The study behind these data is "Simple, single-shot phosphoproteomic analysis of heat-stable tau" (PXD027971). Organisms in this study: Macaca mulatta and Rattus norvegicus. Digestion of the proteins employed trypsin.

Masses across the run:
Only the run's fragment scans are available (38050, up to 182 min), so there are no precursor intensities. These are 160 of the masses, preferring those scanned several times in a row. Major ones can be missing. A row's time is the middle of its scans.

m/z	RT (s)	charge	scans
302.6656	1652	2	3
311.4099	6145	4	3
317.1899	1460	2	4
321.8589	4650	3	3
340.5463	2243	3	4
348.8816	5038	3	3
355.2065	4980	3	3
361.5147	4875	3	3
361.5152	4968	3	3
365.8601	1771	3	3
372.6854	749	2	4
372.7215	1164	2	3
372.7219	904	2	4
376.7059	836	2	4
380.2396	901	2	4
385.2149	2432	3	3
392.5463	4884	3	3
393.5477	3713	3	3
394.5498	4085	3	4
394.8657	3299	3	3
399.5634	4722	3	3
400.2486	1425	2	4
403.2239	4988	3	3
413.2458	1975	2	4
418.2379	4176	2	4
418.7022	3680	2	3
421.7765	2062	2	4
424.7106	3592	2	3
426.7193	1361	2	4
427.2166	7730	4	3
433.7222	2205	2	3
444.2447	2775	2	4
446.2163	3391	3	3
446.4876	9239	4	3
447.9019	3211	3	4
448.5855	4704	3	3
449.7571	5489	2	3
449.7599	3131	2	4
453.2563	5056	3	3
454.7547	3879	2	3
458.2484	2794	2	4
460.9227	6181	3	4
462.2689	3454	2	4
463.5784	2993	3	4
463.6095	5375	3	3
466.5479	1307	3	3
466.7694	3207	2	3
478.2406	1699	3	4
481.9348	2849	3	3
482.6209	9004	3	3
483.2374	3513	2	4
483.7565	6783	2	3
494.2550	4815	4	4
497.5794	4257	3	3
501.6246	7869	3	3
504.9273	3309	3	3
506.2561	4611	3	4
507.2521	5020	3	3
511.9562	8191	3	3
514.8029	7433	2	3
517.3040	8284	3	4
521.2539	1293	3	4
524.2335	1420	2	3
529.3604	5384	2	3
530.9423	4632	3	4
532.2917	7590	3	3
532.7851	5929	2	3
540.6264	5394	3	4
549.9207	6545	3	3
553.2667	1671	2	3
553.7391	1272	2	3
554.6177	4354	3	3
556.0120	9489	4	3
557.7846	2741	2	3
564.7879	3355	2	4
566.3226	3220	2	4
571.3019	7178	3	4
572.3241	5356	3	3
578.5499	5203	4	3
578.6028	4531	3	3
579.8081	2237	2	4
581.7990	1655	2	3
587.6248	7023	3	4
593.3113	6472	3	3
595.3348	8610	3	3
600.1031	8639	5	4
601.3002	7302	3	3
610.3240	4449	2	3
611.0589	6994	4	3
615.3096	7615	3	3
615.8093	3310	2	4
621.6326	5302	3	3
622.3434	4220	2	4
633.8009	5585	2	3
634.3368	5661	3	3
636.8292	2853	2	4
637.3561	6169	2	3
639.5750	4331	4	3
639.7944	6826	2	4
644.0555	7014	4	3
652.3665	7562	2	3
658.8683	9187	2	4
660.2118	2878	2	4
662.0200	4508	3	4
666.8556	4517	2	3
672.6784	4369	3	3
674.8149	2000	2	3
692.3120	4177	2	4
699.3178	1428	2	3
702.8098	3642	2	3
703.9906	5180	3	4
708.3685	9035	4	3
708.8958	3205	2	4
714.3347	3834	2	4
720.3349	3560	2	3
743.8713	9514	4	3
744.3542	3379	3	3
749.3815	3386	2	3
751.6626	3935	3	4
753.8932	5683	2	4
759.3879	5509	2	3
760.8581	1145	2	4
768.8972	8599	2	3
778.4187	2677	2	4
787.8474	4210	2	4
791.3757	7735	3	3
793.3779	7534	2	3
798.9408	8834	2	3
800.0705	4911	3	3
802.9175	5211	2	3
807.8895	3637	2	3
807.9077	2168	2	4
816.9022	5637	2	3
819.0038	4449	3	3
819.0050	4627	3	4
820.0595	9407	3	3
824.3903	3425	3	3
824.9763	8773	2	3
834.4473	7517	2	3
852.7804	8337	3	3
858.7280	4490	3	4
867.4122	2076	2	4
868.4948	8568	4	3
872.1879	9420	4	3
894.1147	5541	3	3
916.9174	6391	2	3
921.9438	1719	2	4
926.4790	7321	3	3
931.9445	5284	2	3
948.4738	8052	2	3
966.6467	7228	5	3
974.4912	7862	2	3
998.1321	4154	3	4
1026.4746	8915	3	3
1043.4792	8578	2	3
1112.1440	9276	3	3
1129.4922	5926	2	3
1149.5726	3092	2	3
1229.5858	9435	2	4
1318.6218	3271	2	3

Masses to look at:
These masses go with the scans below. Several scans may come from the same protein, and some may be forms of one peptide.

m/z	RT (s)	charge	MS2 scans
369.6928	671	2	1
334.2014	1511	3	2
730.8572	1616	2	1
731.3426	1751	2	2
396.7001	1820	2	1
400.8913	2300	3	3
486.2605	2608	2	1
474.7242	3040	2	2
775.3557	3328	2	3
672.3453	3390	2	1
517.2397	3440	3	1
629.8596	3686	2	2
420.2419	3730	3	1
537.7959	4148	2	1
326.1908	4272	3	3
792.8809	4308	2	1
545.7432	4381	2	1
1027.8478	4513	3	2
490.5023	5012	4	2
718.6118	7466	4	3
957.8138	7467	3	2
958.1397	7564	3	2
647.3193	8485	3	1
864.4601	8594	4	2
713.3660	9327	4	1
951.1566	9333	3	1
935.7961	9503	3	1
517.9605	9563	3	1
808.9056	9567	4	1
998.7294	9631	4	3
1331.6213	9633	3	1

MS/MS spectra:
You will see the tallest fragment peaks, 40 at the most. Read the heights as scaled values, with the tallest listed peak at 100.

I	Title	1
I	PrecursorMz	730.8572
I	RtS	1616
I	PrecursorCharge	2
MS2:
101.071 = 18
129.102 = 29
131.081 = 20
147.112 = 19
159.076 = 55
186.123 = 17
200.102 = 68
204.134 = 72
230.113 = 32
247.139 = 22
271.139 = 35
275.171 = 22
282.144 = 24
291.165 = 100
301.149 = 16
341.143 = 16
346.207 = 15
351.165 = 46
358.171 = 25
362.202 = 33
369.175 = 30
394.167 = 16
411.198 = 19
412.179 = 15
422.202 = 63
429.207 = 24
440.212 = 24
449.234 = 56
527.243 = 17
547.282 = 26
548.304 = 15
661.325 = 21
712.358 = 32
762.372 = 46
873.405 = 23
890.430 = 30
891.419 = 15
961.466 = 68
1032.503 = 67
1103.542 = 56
Best match: SAAQAAAQTNSNAAGK 99%
What each peak is: immonium Q 101.071, y1-H2O 129.102, a2 131.081, y1 147.112, b2 159.076, y2-H2O 186.123, int(AQ) 200.102, y2 204.134, b3 230.113, int(AAQ) 271.139, y3 275.171, int(AQT) 301.149, b4-NH3 341.143, y4 346.207, b4 358.171, b5-H2O 411.198, b5-NH3 412.179, b5 429.207, y6 547.282, y7 661.325, y8 762.372, y9-NH3 873.405, y9 890.430, y10 961.466, y11 1032.503, y12 1103.542

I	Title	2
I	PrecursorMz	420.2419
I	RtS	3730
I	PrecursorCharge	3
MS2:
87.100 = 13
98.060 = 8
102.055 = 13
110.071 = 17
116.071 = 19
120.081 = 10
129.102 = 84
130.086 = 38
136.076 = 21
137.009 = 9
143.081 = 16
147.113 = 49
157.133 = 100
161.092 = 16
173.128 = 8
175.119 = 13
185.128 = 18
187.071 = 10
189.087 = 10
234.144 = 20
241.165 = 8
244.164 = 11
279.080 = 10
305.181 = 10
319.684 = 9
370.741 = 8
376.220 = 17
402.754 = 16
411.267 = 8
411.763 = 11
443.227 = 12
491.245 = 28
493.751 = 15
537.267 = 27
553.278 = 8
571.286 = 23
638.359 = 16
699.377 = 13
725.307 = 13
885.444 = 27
Best match: KRLQELDAASK 99%
What each peak is: immonium E 102.055, y1-H2O 129.102, y1-NH3 130.086, y1 147.113, y2 234.144, y3 305.181, b5-NH3(2+) 319.684, y4 376.220, y5 491.245, b5-NH3 638.359

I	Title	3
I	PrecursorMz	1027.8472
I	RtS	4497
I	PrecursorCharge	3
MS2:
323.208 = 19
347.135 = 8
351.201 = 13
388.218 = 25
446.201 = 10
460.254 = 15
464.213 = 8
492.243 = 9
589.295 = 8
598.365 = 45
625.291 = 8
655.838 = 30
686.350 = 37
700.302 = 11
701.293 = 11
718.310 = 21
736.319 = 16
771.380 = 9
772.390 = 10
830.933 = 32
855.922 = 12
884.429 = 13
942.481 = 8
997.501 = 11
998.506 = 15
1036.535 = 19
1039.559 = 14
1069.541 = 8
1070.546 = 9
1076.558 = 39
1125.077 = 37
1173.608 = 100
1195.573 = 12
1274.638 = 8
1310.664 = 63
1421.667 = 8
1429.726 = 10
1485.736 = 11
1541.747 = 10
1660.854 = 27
Best match: YGGSVGSQPPPPAPEPGPVPSSPSQEPPTKR 90%
What each peak is: b4-H2O 347.135, int(PGPV) 351.201, b5-H2O 446.201, int(PPPPA) 460.254, b5 464.213, int(PPAPE) 492.243, int(PPPAPE) 589.295, y5 598.365, y12(2+) 655.838, b8-H2O 718.310, b8 736.319, y16(2+) 830.933, y9 1039.559, y21(2+) 1076.558, y22(2+) 1125.077, y23(2+) 1173.608, b13 1195.573, y12 1310.664, b15 1421.667, y16 1660.854

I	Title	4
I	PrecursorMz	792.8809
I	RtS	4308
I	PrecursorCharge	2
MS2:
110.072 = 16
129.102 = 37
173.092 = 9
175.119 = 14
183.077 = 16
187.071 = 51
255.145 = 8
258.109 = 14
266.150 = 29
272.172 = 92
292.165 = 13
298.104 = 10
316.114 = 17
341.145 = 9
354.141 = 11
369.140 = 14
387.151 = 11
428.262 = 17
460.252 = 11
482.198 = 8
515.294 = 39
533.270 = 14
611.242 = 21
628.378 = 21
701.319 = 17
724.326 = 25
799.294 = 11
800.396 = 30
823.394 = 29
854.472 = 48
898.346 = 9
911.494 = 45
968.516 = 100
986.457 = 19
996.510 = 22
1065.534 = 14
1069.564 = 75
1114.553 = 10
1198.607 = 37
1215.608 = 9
Best match: EAGEETGGPELSGVPR 99%
What each peak is: a2 173.092, y1 175.119, b2-H2O 183.077, int(GE) 187.071, y2-NH3 255.145, b3 258.109, y2 272.172, int(GEE-H2O) 298.104, int(GEE) 316.114, int(GGPE) 341.145, b4-H2O 369.140, b4 387.151, y4 428.262, y5 515.294, y6 628.378, y8 854.472, y9 911.494, y10 968.516, y11 1069.564, y12 1198.607

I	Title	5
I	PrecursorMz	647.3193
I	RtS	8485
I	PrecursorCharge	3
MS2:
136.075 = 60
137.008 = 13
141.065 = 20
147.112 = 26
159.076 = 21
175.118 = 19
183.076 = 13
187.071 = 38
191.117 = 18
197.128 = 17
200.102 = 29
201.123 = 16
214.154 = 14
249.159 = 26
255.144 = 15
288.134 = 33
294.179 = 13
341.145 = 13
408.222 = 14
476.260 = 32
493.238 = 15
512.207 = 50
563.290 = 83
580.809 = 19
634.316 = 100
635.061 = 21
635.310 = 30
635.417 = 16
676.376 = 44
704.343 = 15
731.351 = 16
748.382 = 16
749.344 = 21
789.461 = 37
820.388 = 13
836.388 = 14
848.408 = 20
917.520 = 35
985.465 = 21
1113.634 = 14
Best match: GEEPGGGQDPVQLLSGFPR 90%
What each peak is: a2 159.076, y1 175.118, b2 187.071, y2-NH3 255.144, int(QDP) 341.145, y4 476.260, int(PGGGQD) 512.207, y5 563.290, y6 676.376, y7 789.461, y8 917.520, y10 1113.634

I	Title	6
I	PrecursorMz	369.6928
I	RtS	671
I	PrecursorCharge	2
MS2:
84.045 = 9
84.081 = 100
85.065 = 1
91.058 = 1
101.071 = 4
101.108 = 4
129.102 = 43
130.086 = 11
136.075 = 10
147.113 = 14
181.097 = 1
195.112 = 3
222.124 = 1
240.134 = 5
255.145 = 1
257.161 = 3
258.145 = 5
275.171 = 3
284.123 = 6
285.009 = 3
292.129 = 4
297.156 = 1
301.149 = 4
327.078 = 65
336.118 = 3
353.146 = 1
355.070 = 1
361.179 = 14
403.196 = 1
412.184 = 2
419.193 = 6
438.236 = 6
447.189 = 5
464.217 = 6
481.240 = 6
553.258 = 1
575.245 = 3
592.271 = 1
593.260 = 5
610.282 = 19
Best match: KGYAGDK 55%
What each peak is: immonium K-NH3 84.081, a1 101.108, y1-H2O 129.102, y1-NH3 130.086, immonium Y 136.075, y1 147.113, int(GYA) 292.129, y3-H2O 301.149, p-NH3(2+) 361.179, b4-NH3 403.196, y5 553.258, b6-NH3 575.245, b6 592.271, y6-NH3 593.260, y6 610.282

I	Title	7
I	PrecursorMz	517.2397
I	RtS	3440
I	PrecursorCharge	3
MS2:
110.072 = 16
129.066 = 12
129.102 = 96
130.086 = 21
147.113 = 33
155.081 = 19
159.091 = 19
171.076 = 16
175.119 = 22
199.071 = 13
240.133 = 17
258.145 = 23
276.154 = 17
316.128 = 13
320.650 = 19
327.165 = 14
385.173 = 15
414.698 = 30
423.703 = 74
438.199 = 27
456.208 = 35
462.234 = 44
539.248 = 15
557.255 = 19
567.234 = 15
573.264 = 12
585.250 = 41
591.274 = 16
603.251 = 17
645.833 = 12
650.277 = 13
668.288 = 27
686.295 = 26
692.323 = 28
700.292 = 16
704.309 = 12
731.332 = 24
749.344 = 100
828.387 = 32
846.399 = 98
Best match: ESKEETPGTEWEK 99%
What each peak is: y1-H2O 129.102, y1-NH3 130.086, y1 147.113, int(PG) 155.081, immonium W 159.091, b2-H2O 199.071, y2-H2O 258.145, y2 276.154, int(EW) 316.128, b3-H2O 327.165, int(ETPG) 385.173, y7-H2O(2+) 414.698, y7(2+) 423.703, b4-H2O 456.208, y3 462.234, y4-H2O 573.264, b5-H2O 585.250, y4 591.274, b6-H2O 686.295, y5 692.323, int(PGTEWE) 700.292, b6 704.309, y6-H2O 731.332, y6 749.344, y7-H2O 828.387, y7 846.399

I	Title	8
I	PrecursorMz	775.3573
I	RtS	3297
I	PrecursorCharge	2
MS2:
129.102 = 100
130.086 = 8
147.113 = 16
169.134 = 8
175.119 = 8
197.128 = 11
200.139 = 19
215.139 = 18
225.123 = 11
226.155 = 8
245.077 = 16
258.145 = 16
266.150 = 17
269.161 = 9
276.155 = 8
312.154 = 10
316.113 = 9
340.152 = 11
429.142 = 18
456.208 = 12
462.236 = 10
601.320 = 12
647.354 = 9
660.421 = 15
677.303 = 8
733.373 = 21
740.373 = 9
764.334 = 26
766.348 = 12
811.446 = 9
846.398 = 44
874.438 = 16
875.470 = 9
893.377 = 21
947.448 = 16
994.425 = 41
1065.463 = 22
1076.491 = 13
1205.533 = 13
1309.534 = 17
The same neutral mass as scan 7, in a different charge state, but 2 min earlier. The peaks in common include scan 7's y1, y2, y3 and y7.
Best match: ESKEETPGTEWEK 99%
What each peak is: y1-H2O 129.102, y1-NH3 130.086, y1 147.113, y2-H2O 258.145, y2 276.155, b4-H2O 456.208, y3 462.236, p-H2O(2+) 766.348, y7 846.398, y8 947.448, y9 1076.491, y10 1205.533
Likely also present: ELDEATESNEAMGR [z=2] - y1 175.119, y6 677.303, y7 764.334, y8 893.377, y9 994.425, y10 1065.463, y12 1309.534

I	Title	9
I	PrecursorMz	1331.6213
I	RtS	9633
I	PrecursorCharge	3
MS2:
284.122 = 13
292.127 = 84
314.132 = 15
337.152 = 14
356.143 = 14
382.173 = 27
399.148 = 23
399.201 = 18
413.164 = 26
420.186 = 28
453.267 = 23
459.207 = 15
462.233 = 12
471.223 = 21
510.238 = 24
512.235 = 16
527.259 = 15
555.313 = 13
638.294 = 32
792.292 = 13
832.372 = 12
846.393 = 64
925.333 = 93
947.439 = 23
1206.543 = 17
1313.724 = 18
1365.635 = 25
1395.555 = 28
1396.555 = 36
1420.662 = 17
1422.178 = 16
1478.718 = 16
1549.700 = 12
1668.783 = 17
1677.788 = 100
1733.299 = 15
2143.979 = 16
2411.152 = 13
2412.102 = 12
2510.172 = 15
Best match: AFYQQPDADIIGYVASEEAFVKESKEETPGTEWEK picked at isotope +1 85%
What each peak is: int(PDA) 284.122, int(YQ) 292.127, b3 382.173, int(PDAD) 399.148, int(YQQ) 420.186, y3 462.233, b4 510.238, int(PDADI) 512.235, b5 638.294, b7-H2O 832.372, y7 846.393, y8 947.439, y24(2+) 1365.635, y12 1420.662, y25(2+) 1422.178, y26(2+) 1478.718, y13 1549.700, y30-H2O(2+) 1668.783, y14 1677.788, y31-NH3(2+) 1733.299, y21 2411.152, y22 2510.172

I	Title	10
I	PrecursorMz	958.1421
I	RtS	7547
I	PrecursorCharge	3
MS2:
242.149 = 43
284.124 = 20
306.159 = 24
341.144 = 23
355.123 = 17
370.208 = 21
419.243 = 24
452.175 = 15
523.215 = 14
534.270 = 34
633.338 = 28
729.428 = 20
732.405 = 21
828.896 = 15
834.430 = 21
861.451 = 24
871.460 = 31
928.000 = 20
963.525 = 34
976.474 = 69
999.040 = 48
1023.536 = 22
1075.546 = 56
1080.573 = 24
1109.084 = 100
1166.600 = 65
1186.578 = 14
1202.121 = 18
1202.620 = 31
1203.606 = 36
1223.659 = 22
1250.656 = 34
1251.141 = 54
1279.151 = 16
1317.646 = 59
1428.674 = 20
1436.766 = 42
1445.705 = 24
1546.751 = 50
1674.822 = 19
Best match: EAN(deam)GPADGYAAIAQADRLTQEPESIRK 85%
What each peak is: int(PAD) 284.124, int(AN(deam)GP) 341.144, b4-H2O 355.123, b5-H2O 452.175, b6-H2O 523.215, y6 729.428, y15(2+) 871.460, y16(2+) 928.000, y17(2+) 963.525, y18(2+) 999.040, y19(2+) 1080.573, y20(2+) 1109.084, y21(2+) 1166.600, y22(2+) 1202.121, y22(2+) iso1 1202.620, y23(2+) 1250.656, y24(2+) 1279.151

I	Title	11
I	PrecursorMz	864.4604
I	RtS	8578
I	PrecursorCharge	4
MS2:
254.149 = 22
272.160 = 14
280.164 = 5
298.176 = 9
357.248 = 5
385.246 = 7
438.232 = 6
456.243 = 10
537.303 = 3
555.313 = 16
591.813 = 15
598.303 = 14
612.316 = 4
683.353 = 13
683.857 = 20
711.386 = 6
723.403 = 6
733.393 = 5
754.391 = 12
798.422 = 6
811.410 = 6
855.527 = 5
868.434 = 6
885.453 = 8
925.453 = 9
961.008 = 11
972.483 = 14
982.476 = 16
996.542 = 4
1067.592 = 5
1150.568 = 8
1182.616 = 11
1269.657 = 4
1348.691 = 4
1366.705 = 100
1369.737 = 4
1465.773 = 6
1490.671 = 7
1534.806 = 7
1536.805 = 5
Best match: ASLLPKPGTMAAGGGGPAPLSSAVPSPLSSSLGTAGHR 90%
What each peak is: b3-H2O 254.149, b3 272.160, int(PLS-H2O) 280.164, int(PLS) 298.176, a4 357.248, b4 385.246, y14(3+) 456.243, int(PLSSAV) 555.313, y12(2+) 591.813, y6 598.303, int(PKPGTM) 612.316, b16(2+) 683.857, y7 711.386, y15(2+) 733.393, y8 798.422, y9-NH3 868.434, y9 885.453, y20(2+) 961.008, y10 972.483, b10 996.542, b11 1067.592, y26-NH3(2+) 1150.568, y12 1182.616, y13 1269.657, b16-H2O 1348.691, b16 1366.705, y15 1465.773, b18 1534.806, y16 1536.805

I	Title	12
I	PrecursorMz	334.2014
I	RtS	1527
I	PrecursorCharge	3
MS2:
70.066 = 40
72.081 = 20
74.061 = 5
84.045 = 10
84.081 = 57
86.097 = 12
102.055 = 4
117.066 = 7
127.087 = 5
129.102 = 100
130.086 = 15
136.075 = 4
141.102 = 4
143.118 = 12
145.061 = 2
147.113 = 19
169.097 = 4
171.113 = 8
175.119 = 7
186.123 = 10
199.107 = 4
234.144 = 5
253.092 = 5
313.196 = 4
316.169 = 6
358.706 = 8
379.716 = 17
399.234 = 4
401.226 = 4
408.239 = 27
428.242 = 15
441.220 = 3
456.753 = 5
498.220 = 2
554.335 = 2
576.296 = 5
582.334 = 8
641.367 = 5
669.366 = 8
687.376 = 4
Best match: GKVGRPTASK 90%
What each peak is: immonium P 70.066, immonium V 72.081, y1(2+) 74.061, immonium K-NH3 84.081, y1-H2O 129.102, y1-NH3 130.086, y1 147.113, b2-NH3 169.097, b2 186.123, y2 234.144, int(VGR) 313.196, y7(2+) 358.706, y8-H2O(2+) 399.234, y8(2+) 408.239, y6-H2O 641.367

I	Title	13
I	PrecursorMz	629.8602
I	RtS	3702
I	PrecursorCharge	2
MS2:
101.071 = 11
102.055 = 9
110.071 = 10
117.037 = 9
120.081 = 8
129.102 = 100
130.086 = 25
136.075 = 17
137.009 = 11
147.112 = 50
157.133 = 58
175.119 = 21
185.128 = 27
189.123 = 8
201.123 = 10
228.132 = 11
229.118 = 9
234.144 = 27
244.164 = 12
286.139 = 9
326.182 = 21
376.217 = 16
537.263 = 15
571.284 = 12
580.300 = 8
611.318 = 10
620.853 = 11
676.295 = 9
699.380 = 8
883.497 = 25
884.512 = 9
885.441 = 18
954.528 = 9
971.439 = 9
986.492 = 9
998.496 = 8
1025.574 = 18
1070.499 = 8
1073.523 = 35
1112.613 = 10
The same neutral mass as scan 2, at another charge and at about the same time. Shared peaks include scan 2's y1, y2 and y4.
Best match: KRLQELDAASK 90%
What each peak is: immonium Q 101.071, immonium E 102.055, y1-H2O 129.102, y1-NH3 130.086, y1 147.112, y2 234.144, y4 376.217, p-H2O(2+) 620.853, b7 883.497, b8 954.528, b9 1025.574, b10 1112.613
Likely also present: ALSTGEKGFGYK [z=2] - b2 185.128, y5 571.284, y6 699.380, y8 885.441, y9 986.492, y10 1073.523

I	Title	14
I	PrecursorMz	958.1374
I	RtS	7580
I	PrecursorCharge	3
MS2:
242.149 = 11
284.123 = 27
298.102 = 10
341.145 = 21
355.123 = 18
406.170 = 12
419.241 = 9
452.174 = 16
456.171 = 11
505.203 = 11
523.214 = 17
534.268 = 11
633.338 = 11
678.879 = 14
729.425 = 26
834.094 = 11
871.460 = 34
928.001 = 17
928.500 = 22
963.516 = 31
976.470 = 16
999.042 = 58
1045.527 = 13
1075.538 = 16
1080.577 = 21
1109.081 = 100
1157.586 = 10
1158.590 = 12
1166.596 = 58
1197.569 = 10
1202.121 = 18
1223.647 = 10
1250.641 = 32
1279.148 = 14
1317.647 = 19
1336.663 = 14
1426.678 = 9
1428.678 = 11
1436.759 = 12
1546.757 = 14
Same precursor as scan 10. Shared peaks include scan 10's y17(2+), y18(2+), y19(2+), y20(2+), y21(2+), y22(2+), y23(2+) and y24(2+).
Best match: EAN(deam)GPADGYAAIAQADRLTQEPESIRK 98%
What each peak is: int(PAD) 284.123, b3-H2O 298.102, int(AN(deam)GP) 341.145, b4-H2O 355.123, b5-H2O 452.174, b6-H2O 523.214, y11(2+) 678.879, y6 729.425, y15(2+) 871.460, y16(2+) 928.001, y16(2+) iso1 928.500, y17(2+) 963.516, y18(2+) 999.042, y19(2+) 1080.577, y20(2+) 1109.081, y21-H2O(2+) 1157.586, y21(2+) 1166.596, y22(2+) 1202.121, y23(2+) 1250.641, y24(2+) 1279.148, y25(2+) 1336.663

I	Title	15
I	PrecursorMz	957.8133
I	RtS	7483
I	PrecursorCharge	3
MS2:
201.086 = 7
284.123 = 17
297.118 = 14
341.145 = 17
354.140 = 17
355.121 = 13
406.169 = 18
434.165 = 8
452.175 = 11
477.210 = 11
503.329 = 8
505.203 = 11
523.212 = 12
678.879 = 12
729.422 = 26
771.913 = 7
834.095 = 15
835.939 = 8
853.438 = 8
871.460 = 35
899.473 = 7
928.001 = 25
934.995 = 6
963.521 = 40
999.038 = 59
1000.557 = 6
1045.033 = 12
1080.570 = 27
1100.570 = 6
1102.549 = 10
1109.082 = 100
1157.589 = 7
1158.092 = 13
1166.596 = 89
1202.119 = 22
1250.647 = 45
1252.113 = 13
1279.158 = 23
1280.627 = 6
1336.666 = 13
Against scan 14, this peptide measures about 0.97 Da lighter. The peaks in common include scan 14's y17(2+), y18(2+), y19(2+), y20(2+), y21(2+), y22(2+), y23(2+) and y24(2+).
Best match: EANGPADGYAAIAQADRLTQEPESIRK 99%
What each peak is: b2 201.086, int(PAD) 284.123, b3-H2O 297.118, int(GPAD) 341.145, b4-H2O 354.140, b4-NH3 355.121, b5-NH3 452.175, y4 503.329, b6-NH3 523.212, y11(2+) 678.879, y6 729.422, y13(2+) 771.913, y14(2+) 835.939, y15(2+) 871.460, y16(2+) 928.001, y17(2+) 963.521, y18(2+) 999.038, y19(2+) 1080.570, y20-NH3(2+) 1100.570, y20(2+) 1109.082, y21-H2O(2+) 1157.589, y21-H2O(2+) iso1 1158.092, y21(2+) 1166.596, y22(2+) 1202.119, y23(2+) 1250.647, y24(2+) 1279.158

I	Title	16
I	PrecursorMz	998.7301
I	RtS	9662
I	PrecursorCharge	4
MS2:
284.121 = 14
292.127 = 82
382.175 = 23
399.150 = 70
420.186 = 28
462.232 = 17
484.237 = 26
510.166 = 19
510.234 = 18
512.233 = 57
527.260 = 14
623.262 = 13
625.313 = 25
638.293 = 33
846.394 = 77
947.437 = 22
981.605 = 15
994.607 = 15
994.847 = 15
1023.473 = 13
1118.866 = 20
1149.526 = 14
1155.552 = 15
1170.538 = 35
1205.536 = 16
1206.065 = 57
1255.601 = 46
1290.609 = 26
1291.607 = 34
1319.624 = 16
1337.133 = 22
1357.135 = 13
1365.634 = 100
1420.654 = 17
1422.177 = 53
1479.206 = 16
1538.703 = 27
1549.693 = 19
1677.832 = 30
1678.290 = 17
Relative to scan 8, the neutral mass is about 2442.19 Da heavier. The peaks in common include that scan's y3, y7, y8 and y10.
Best match: AFYQQPDADIIGYVASEEAFVKESKEETPGTEWEK 90%
What each peak is: int(PDA) 284.121, int(YQ) 292.127, b3 382.175, int(PDAD) 399.150, int(YQQ) 420.186, y3 462.232, b4 510.234, int(PDADI) 512.233, int(PDADII) 625.313, b5 638.293, y7 846.394, y8 947.437, y30(3+) 1118.866, b10 1149.526, y20(2+) 1170.538, y10 1205.536, y21(2+) 1206.065, y22(2+) 1255.601, b12 1319.624, y23(2+) 1337.133, y24-NH3(2+) 1357.135, y24(2+) 1365.634, y12 1420.654, y25(2+) 1422.177, y13 1549.693

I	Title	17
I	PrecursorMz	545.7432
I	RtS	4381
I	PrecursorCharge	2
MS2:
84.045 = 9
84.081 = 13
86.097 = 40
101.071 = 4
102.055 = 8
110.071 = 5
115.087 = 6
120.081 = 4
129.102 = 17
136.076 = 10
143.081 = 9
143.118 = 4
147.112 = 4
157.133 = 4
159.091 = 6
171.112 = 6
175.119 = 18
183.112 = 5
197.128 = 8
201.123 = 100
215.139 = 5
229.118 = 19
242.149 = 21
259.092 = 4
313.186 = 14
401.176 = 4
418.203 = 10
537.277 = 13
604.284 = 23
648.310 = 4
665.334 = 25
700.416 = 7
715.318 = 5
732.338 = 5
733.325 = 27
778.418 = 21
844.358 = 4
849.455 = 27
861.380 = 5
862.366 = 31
Best match: DLEEWNQ(deam)R 80% / DLEEWN(deam)QR 20%
Localization is not certain.
What each peak is, assuming the first: immonium E-H2O 84.045, immonium L/I 86.097, immonium E 102.055, immonium W 159.091, y1 175.119, a2 201.123, b2 229.118, int(EE) 259.092, y3-NH3 401.176, y3 418.203, y4 604.284, y5-H2O 715.318, y5 733.325, y6-H2O 844.358, y6 862.366

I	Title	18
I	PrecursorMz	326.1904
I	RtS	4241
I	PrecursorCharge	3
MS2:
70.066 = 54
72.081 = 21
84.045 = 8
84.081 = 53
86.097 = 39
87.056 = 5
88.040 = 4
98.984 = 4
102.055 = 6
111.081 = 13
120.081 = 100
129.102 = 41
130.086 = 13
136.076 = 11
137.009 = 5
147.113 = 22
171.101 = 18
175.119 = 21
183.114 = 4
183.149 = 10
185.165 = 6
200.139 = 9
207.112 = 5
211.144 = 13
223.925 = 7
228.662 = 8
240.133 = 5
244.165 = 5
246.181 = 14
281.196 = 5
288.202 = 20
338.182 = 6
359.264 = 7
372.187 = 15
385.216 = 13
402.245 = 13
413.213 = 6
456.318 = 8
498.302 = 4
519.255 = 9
Best match: AKVEFNIR 99%
What each peak is: immonium V 72.081, immonium E-H2O 84.045, immonium K-NH3 84.081, immonium L/I 86.097, immonium N 87.056, immonium E 102.055, immonium F 120.081, y1 175.119, b2-NH3 183.114, b2 200.139, b3-H2O 281.196, y2 288.202, y3-NH3 385.216, y3 402.245
Likely also present: KQDFPLVK [z=3] - y1 147.113, y2 246.181, y3 359.264, b3 372.187, y4 456.318, b4 519.255

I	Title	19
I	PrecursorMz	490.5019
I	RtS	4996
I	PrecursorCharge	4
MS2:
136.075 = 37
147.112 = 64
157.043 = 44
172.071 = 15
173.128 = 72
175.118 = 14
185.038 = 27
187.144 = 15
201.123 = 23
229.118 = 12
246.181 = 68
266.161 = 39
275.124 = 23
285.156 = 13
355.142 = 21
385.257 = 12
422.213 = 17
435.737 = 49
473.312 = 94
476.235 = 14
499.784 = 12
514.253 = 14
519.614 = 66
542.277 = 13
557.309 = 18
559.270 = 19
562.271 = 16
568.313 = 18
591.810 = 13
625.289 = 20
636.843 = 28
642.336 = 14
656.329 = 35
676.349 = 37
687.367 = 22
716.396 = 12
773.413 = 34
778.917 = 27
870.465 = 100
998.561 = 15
Best match: no reliable match

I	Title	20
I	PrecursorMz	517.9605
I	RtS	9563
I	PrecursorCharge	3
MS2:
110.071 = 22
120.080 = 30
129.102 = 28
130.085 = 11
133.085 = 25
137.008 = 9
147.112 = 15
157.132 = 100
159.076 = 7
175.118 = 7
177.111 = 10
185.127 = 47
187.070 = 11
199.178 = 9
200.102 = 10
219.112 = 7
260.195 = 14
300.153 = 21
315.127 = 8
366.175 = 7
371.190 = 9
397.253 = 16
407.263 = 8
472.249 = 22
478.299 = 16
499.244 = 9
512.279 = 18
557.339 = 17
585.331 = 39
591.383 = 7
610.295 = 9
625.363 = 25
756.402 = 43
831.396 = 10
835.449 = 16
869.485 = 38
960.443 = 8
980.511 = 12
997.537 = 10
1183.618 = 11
Best match: ALLADAQLMLDHLK 70% / ALLADAQIMLDHLK 20%
I/L variants: identical fragment masses.
What each peak is, assuming the first: immonium H 110.071, y1-H2O 129.102, y1-NH3 130.085, y1 147.112, a2 157.132, int(AD-CO) 159.076, b2 185.127, int(AD) 187.070, int(AQ) 200.102, y2 260.195, int(LAD) 300.153, int(DAQ) 315.127, int(LDH) 366.175, int(LADA) 371.190, y3 397.253, y4 512.279, y5 625.363, y6 756.402, y7 869.485, y8-NH3 980.511, y8 997.537

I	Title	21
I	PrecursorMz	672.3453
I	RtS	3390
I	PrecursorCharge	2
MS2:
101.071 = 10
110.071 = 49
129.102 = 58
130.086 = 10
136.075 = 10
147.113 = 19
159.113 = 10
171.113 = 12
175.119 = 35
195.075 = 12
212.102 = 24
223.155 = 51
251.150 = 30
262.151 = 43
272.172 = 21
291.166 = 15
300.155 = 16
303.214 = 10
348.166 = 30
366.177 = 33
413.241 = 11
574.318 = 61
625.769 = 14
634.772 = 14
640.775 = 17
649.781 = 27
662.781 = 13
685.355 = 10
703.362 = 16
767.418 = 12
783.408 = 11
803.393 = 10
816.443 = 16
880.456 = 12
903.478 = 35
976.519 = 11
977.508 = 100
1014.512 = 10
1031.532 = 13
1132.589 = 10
Best match: NPTQSLEPSVGSK 99%
What each peak is: immonium Q 101.071, y1-H2O 129.102, y1-NH3 130.086, y1 147.113, b2-NH3 195.075, b2 212.102, y3 291.166, y6 574.318, y7-H2O 685.355, y7 703.362, y8 816.443, y9 903.478, y10-NH3 1014.512, y10 1031.532, y11 1132.589

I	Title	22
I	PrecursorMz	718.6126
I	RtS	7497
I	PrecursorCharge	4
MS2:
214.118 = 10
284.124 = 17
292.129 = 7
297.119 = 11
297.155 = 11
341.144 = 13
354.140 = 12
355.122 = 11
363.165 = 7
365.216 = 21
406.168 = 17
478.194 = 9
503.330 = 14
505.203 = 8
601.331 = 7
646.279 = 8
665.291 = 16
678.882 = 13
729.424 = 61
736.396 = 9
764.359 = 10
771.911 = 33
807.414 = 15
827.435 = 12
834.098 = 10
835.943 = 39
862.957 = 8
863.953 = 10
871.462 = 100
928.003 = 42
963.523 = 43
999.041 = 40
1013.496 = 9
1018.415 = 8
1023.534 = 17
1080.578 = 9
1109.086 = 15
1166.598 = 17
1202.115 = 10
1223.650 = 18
Same neutral mass as scan 15, at another charge and at about the same time. The peaks in common include scan 15's y15(2+), y16(2+), y17(2+), y18(2+), y19(2+), y20(2+), y21(2+) and y22(2+).
Best match: EANGPADGYAAIAQADRLTQEPESIRK 99%
What each peak is: int(PAD) 284.124, int(GYA) 292.129, b3-H2O 297.119, int(GPAD) 341.144, b4-H2O 354.140, b4-NH3 355.122, int(GYAA) 363.165, y6(2+) 365.216, y4 503.330, y11(2+) 678.882, y6 729.424, y12(2+) 736.396, y13(2+) 771.911, y14-NH3(2+) 827.435, y23(3+) 834.098, y14(2+) 835.943, y15(2+) 871.462, y16(2+) 928.003, y17(2+) 963.523, y18(2+) 999.041, y19(2+) 1080.578, y20(2+) 1109.086, y21(2+) 1166.598, y22(2+) 1202.115

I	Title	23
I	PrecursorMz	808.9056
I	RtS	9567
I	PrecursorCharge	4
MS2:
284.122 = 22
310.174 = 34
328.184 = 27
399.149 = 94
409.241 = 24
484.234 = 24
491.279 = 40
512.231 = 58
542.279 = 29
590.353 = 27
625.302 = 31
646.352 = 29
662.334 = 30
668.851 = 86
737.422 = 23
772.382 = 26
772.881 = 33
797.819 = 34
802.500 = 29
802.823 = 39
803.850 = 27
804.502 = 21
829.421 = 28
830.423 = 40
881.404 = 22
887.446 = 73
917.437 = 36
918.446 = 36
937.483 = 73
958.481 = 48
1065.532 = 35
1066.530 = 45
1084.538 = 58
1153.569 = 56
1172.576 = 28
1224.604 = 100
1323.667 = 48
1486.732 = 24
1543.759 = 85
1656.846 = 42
Best match: IADKAFYQQPDADIIGYVASEEAFVKESK 90%
What each peak is: int(PDA) 284.122, int(PDAD) 399.149, y4 491.279, int(PDADI) 512.231, y5 590.353, b6 646.352, y12(2+) 662.334, y6 737.422, y14(2+) 772.382, y14(2+) iso1 772.881, b8 937.483, b9 1065.532, y9 1066.530, y20(2+) 1084.538, y10 1153.569, y11 1224.604, y12 1323.667, y13 1486.732, y14 1543.759, y15 1656.846

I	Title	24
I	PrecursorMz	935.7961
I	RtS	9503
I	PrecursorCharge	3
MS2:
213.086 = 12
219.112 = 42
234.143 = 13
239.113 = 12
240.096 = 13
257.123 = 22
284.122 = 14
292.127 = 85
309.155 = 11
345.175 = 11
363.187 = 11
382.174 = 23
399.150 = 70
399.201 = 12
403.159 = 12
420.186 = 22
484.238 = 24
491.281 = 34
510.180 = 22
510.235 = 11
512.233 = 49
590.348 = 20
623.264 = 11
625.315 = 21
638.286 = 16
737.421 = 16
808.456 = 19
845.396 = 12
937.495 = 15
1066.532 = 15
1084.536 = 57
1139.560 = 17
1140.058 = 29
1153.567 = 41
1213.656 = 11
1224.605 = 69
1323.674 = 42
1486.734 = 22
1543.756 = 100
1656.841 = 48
Compared with scan 23, this peptide measures about 427.23 Da lighter. Recurring here: scan 23's y9, y10, y11, y12, y13, y14, y15 and y20(2+).
Best match: AFYQQPDADIIGYVASEEAFVKESK 99%
What each peak is: int(PD) 213.086, b2 219.112, y2 234.143, int(QQ) 257.123, int(PDA) 284.122, int(YQ) 292.127, y3-H2O 345.175, y3 363.187, b3 382.174, int(PDAD) 399.150, int(YQQ) 420.186, y4 491.281, b4 510.235, int(PDADI) 512.233, y5 590.348, int(PDADII) 625.315, b5 638.286, y6 737.421, y7 808.456, y8 937.495, y9 1066.532, y20(2+) 1084.536, y21-H2O(2+) 1139.560, y21-NH3(2+) 1140.058, y10 1153.567, y11 1224.605, y12 1323.674, y13 1486.734, y14 1543.756, y15 1656.841

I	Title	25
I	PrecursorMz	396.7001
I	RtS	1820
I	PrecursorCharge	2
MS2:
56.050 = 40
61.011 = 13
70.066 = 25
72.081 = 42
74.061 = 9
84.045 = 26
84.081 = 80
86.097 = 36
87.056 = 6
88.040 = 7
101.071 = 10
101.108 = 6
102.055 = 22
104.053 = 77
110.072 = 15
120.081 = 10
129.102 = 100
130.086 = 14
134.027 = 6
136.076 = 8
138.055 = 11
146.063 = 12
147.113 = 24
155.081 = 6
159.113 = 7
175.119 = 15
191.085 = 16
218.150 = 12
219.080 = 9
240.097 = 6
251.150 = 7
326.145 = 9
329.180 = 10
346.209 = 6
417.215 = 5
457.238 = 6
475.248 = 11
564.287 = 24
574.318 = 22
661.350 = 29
Best match: MSVEQAK 99%
What each peak is: immonium V 72.081, immonium E-H2O 84.045, immonium K-NH3 84.081, immonium Q 101.071, immonium K 101.108, immonium E 102.055, immonium M 104.053, y1-H2O 129.102, y1-NH3 130.086, y1 147.113, a2 191.085, y2 218.150, b2 219.080, y3-NH3 329.180, y3 346.209, y4-H2O 457.238, y4 475.248, y5 574.318, y6 661.350

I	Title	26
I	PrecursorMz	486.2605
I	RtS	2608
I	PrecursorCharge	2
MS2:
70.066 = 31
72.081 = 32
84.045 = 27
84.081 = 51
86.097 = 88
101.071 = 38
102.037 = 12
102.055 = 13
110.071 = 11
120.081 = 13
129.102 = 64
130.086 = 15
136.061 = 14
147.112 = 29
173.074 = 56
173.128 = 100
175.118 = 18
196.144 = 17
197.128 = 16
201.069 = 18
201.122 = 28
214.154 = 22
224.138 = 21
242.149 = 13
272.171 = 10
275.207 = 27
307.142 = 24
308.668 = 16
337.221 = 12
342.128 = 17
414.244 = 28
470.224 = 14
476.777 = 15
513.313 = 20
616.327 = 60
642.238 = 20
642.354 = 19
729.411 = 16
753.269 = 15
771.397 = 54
Best match: TVEEVAAPR 99%
What each peak is: immonium P 70.066, immonium V 72.081, immonium E-H2O 84.045, immonium E 102.055, a2 173.128, y1 175.118, b2 201.122, int(VAA) 242.149, y2 272.171, y4 414.244, y5 513.313, y6 642.354, y7 771.397

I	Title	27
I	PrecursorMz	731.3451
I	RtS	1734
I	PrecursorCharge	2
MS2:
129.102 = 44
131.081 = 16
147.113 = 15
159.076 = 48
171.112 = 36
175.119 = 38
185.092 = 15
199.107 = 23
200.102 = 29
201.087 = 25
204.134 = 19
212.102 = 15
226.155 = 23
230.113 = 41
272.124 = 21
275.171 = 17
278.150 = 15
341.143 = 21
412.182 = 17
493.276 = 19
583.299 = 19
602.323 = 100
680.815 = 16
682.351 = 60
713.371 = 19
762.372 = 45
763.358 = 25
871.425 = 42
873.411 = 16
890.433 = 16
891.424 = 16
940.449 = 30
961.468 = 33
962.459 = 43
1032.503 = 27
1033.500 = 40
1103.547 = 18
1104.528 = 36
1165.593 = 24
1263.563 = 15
Against scan 1, the neutral mass is about 0.98 Da heavier. Recurring here: that scan's y1, y2, y3, y8, y9, y10, y11 and y12.
Best match: SAAQ(deam)AAAQTNSNAAGK 80% / SAAQAAAQ(deam)TNSNAAGK 10%
Localization is not certain.
What each peak is, assuming the first: y1-H2O 129.102, a2 131.081, y1 147.113, b2 159.076, int(AAG) 200.102, y2 204.134, b3-H2O 212.102, b3 230.113, int(AAQ(deam)) 272.124, y3 275.171, b4-H2O 341.143, b5-H2O 412.182, y8 762.372, y9-NH3 873.411, y9 890.433, y10 961.468, y11 1032.503, y12 1103.547

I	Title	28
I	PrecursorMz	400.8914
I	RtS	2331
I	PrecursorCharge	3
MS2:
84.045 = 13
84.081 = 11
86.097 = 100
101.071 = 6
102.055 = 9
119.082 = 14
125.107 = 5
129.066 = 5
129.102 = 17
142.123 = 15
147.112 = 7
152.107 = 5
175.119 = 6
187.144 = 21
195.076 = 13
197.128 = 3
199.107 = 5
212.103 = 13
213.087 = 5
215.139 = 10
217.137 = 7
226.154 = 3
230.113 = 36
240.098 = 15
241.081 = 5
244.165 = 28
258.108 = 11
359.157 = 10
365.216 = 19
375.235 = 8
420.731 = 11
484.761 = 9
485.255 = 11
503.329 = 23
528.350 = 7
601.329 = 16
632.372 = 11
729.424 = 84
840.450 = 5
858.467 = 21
Compared with scan 22, the neutral mass is about 1670.77 Da lighter. Recurring here: scan 22's y4, y6 and y6(2+).
Best match: LTQEPESIRK 99%
What each peak is: immonium E-H2O 84.045, immonium K-NH3 84.081, immonium L/I 86.097, immonium Q 101.071, immonium E 102.055, y1-H2O 129.102, y1 147.112, a2 187.144, b2-H2O 197.128, int(TQ-H2O) 212.103, b2 215.139, int(TQ) 230.113, int(QE-H2O) 240.098, int(QE) 258.108, int(TQE) 359.157, y6(2+) 365.216, y7-H2O(2+) 420.731, y8-H2O(2+) 484.761, y8-NH3(2+) 485.255, y4 503.329, y5 632.372, y6 729.424, y7-H2O 840.450, y7 858.467

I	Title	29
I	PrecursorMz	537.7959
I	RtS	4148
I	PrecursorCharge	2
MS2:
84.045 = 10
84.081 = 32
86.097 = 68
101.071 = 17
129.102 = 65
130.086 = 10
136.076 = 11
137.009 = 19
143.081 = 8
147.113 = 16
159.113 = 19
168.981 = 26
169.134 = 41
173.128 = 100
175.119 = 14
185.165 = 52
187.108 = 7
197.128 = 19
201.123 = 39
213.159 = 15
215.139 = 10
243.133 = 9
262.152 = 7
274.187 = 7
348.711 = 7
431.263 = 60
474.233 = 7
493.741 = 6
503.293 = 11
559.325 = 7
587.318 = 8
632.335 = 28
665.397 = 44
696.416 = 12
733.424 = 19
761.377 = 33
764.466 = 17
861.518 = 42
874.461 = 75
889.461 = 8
Best match: TVLEEQLSR 90%
What each peak is: immonium E-H2O 84.045, immonium L/I 86.097, immonium Q 101.071, a2 173.128, y1 175.119, b2 201.123, y2 262.152, y4 503.293, y5 632.335, y6 761.377, y7 874.461

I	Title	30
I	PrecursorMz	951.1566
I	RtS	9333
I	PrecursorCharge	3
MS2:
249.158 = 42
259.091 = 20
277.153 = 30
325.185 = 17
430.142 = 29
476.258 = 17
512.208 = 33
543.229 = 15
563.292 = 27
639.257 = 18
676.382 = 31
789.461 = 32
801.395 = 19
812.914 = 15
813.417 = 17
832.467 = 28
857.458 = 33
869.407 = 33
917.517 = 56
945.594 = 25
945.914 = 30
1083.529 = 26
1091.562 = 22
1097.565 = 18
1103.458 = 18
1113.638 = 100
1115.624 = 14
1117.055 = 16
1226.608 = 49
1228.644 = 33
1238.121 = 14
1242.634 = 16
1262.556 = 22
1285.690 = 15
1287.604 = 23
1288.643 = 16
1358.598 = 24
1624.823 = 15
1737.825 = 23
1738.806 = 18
Best match: LYVELHRGEEPGGGQDPVQLLSGFPR picked at isotope +1 90%
What each peak is: a2 249.158, int(EE) 259.091, b2 277.153, int(PVQ) 325.185, y4 476.258, int(PGGGQD) 512.208, y5 563.292, y6 676.382, y7 789.461, y16(2+) 812.914, y16(2+) iso1 813.417, b16(2+) 869.407, y8 917.517, b9 1097.565, y10 1113.638, y21(2+) 1117.055, b10 1226.608, y23(2+) 1238.121, y16 1624.823, b16 1737.825

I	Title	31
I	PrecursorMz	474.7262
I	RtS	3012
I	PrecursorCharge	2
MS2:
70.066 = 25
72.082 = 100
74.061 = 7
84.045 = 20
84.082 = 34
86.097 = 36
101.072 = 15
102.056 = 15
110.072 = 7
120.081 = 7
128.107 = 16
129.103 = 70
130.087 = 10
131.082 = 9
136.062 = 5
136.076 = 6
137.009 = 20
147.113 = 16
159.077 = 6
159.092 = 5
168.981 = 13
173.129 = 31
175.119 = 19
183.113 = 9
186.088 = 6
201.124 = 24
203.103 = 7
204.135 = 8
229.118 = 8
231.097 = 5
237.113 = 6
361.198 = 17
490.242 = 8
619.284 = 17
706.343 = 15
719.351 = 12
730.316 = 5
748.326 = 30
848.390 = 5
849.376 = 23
Best match: VTEQ(deam)EWR 99%
What each peak is: immonium V 72.082, immonium T 74.061, immonium E-H2O 84.045, immonium E 102.056, immonium W 159.092, a2 173.129, y1 175.119, b2-H2O 183.113, b2 201.124, int(TE-CO) 203.103, int(TE) 231.097, y2 361.198, y3 490.242, y4 619.284, y5-H2O 730.316, y5 748.326, y6 849.376

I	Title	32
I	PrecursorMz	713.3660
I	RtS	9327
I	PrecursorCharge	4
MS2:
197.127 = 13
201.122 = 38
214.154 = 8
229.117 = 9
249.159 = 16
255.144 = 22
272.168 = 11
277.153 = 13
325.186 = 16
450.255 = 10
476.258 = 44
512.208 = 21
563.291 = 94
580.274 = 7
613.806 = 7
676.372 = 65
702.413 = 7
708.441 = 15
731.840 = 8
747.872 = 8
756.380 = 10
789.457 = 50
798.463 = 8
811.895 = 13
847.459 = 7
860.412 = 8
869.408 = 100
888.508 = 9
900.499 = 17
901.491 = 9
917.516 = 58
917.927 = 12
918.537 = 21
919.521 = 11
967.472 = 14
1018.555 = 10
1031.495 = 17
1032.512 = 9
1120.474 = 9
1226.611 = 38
Against scan 5, the neutral mass is about 910.50 Da heavier. Recurring here: that scan's y4, y5, y6, y7 and y8.
Best match: LYVELHRGEEPGGGQDPVQLLSGFPR 90%
What each peak is: int(PV) 197.127, int(LS) 201.122, int(VE) 229.117, a2 249.159, y2-NH3 255.144, y2 272.168, b2 277.153, int(PVQ) 325.186, y8-H2O(2+) 450.255, y4 476.258, int(PGGGQD) 512.208, y5 563.291, b10(2+) 613.806, y6 676.372, b14(2+) 747.872, y7 789.457, b15(2+) 811.895, b16-H2O(2+) 860.412, b16(2+) 869.408, y8 917.516, b17(2+) 917.927, b18(2+) 967.472, b19(2+) 1031.495, b10 1226.611

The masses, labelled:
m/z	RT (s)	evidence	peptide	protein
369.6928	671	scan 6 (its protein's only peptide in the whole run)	KGYAGDK (uncertain)	Lama1, if the peptide is right (rests on one peptide)
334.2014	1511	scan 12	GKVGRPTASK	NUCKS1
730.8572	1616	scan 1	SAAQAAAQTNSNAAGK	Hyaluronan/mRNA-binding protein domain-containing protein (G7MHJ1)
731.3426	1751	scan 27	SAAQ(deam)AAAQTNSNAAGK (site uncertain)	Hyaluronan/mRNA-binding protein domain-containing protein (G7MHJ1)
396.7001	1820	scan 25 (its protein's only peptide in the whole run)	MSVEQAK	RNMT (rests on one peptide)
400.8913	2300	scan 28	LTQEPESIRK	CLTB
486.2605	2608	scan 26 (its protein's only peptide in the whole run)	TVEEVAAPR	CAMK4 (rests on one peptide)
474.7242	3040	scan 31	VTEQ(deam)EWR	CLTB
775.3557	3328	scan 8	ESKEETPGTEWEK	CLTB
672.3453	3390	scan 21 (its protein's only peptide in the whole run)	NPTQSLEPSVGSK	FAM171B (rests on one peptide)
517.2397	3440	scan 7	ESKEETPGTEWEK	CLTB
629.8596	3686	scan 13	KRLQELDAASK	CLTB
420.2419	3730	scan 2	KRLQELDAASK	CLTB
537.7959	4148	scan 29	TVLEEQLSR	MYO18A
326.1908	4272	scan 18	AKVEFNIR	Hyaluronan/mRNA-binding protein domain-containing protein (G7MHJ1)
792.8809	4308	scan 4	EAGEETGGPELSGVPR	BCAN
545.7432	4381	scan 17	DLEEWNQ(deam)R (site uncertain)	CLTB
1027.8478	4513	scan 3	YGGSVGSQPPPPAPEPGPVPSSPSQEPPTKR	UBX domain-containing protein 1 (A0A8J8XE86)
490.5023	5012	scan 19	unlabelled	-
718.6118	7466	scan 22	EANGPADGYAAIAQADRLTQEPESIRK	CLTB
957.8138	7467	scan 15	EANGPADGYAAIAQADRLTQEPESIRK	CLTB
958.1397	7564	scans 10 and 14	EAN(deam)GPADGYAAIAQADRLTQEPESIRK	CLTB
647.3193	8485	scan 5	GEEPGGGQDPVQLLSGFPR	UBX domain-containing protein 1 (A0A8J8XE86)
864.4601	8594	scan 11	ASLLPKPGTMAAGGGGPAPLSSAVPSPLSSSLGTAGHR	SH3KBP1
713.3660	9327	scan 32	LYVELHRGEEPGGGQDPVQLLSGFPR	UBX domain-containing protein 1 (A0A8J8XE86)
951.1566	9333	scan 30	LYVELHRGEEPGGGQDPVQLLSGFPR picked at isotope +1	UBX domain-containing protein 1 (A0A8J8XE86)
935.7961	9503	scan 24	AFYQQPDADIIGYVASEEAFVKESK	CLTB
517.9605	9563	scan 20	ALLADAQLMLDHLK (I or L uncertain)	MYO18A
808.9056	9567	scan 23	IADKAFYQQPDADIIGYVASEEAFVKESK	CLTB
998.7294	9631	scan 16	AFYQQPDADIIGYVASEEAFVKESKEETPGTEWEK	CLTB
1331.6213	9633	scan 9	AFYQQPDADIIGYVASEEAFVKESKEETPGTEWEK picked at isotope +1	CLTB

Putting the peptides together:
- Scans 1, 18 and 27: 2 peptides of Hyaluronan/mRNA-binding protein domain-containing protein (EGK_00864, G7MHJ1). These scans cover residues 53-68 and 302-309 of its 408 residues.
- Scans 2, 7, 8, 9, 10, 13, 14, 15, 16, 17, 22, 23, 24, 28 and 31: 9 peptides of Clathrin light chain (CLTB, H9FPR6). These scans cover residues 79-105, 112-129, 135-142 and 156-194 of its 229 residues.
- Scans 3, 5, 30 and 32: 3 peptides of UBX domain-containing protein 1 (EGK_06104, A0A8J8XE86). These scans cover residues 179-209 and 241-266 of its 297 residues.
- Scans 20 and 29: 2 peptides of Unconventional myosin-XVIIIa (MYO18A, A0A5F8A5T5). These scans cover residues 1675-1688 and 1740-1748 of its 2439 residues.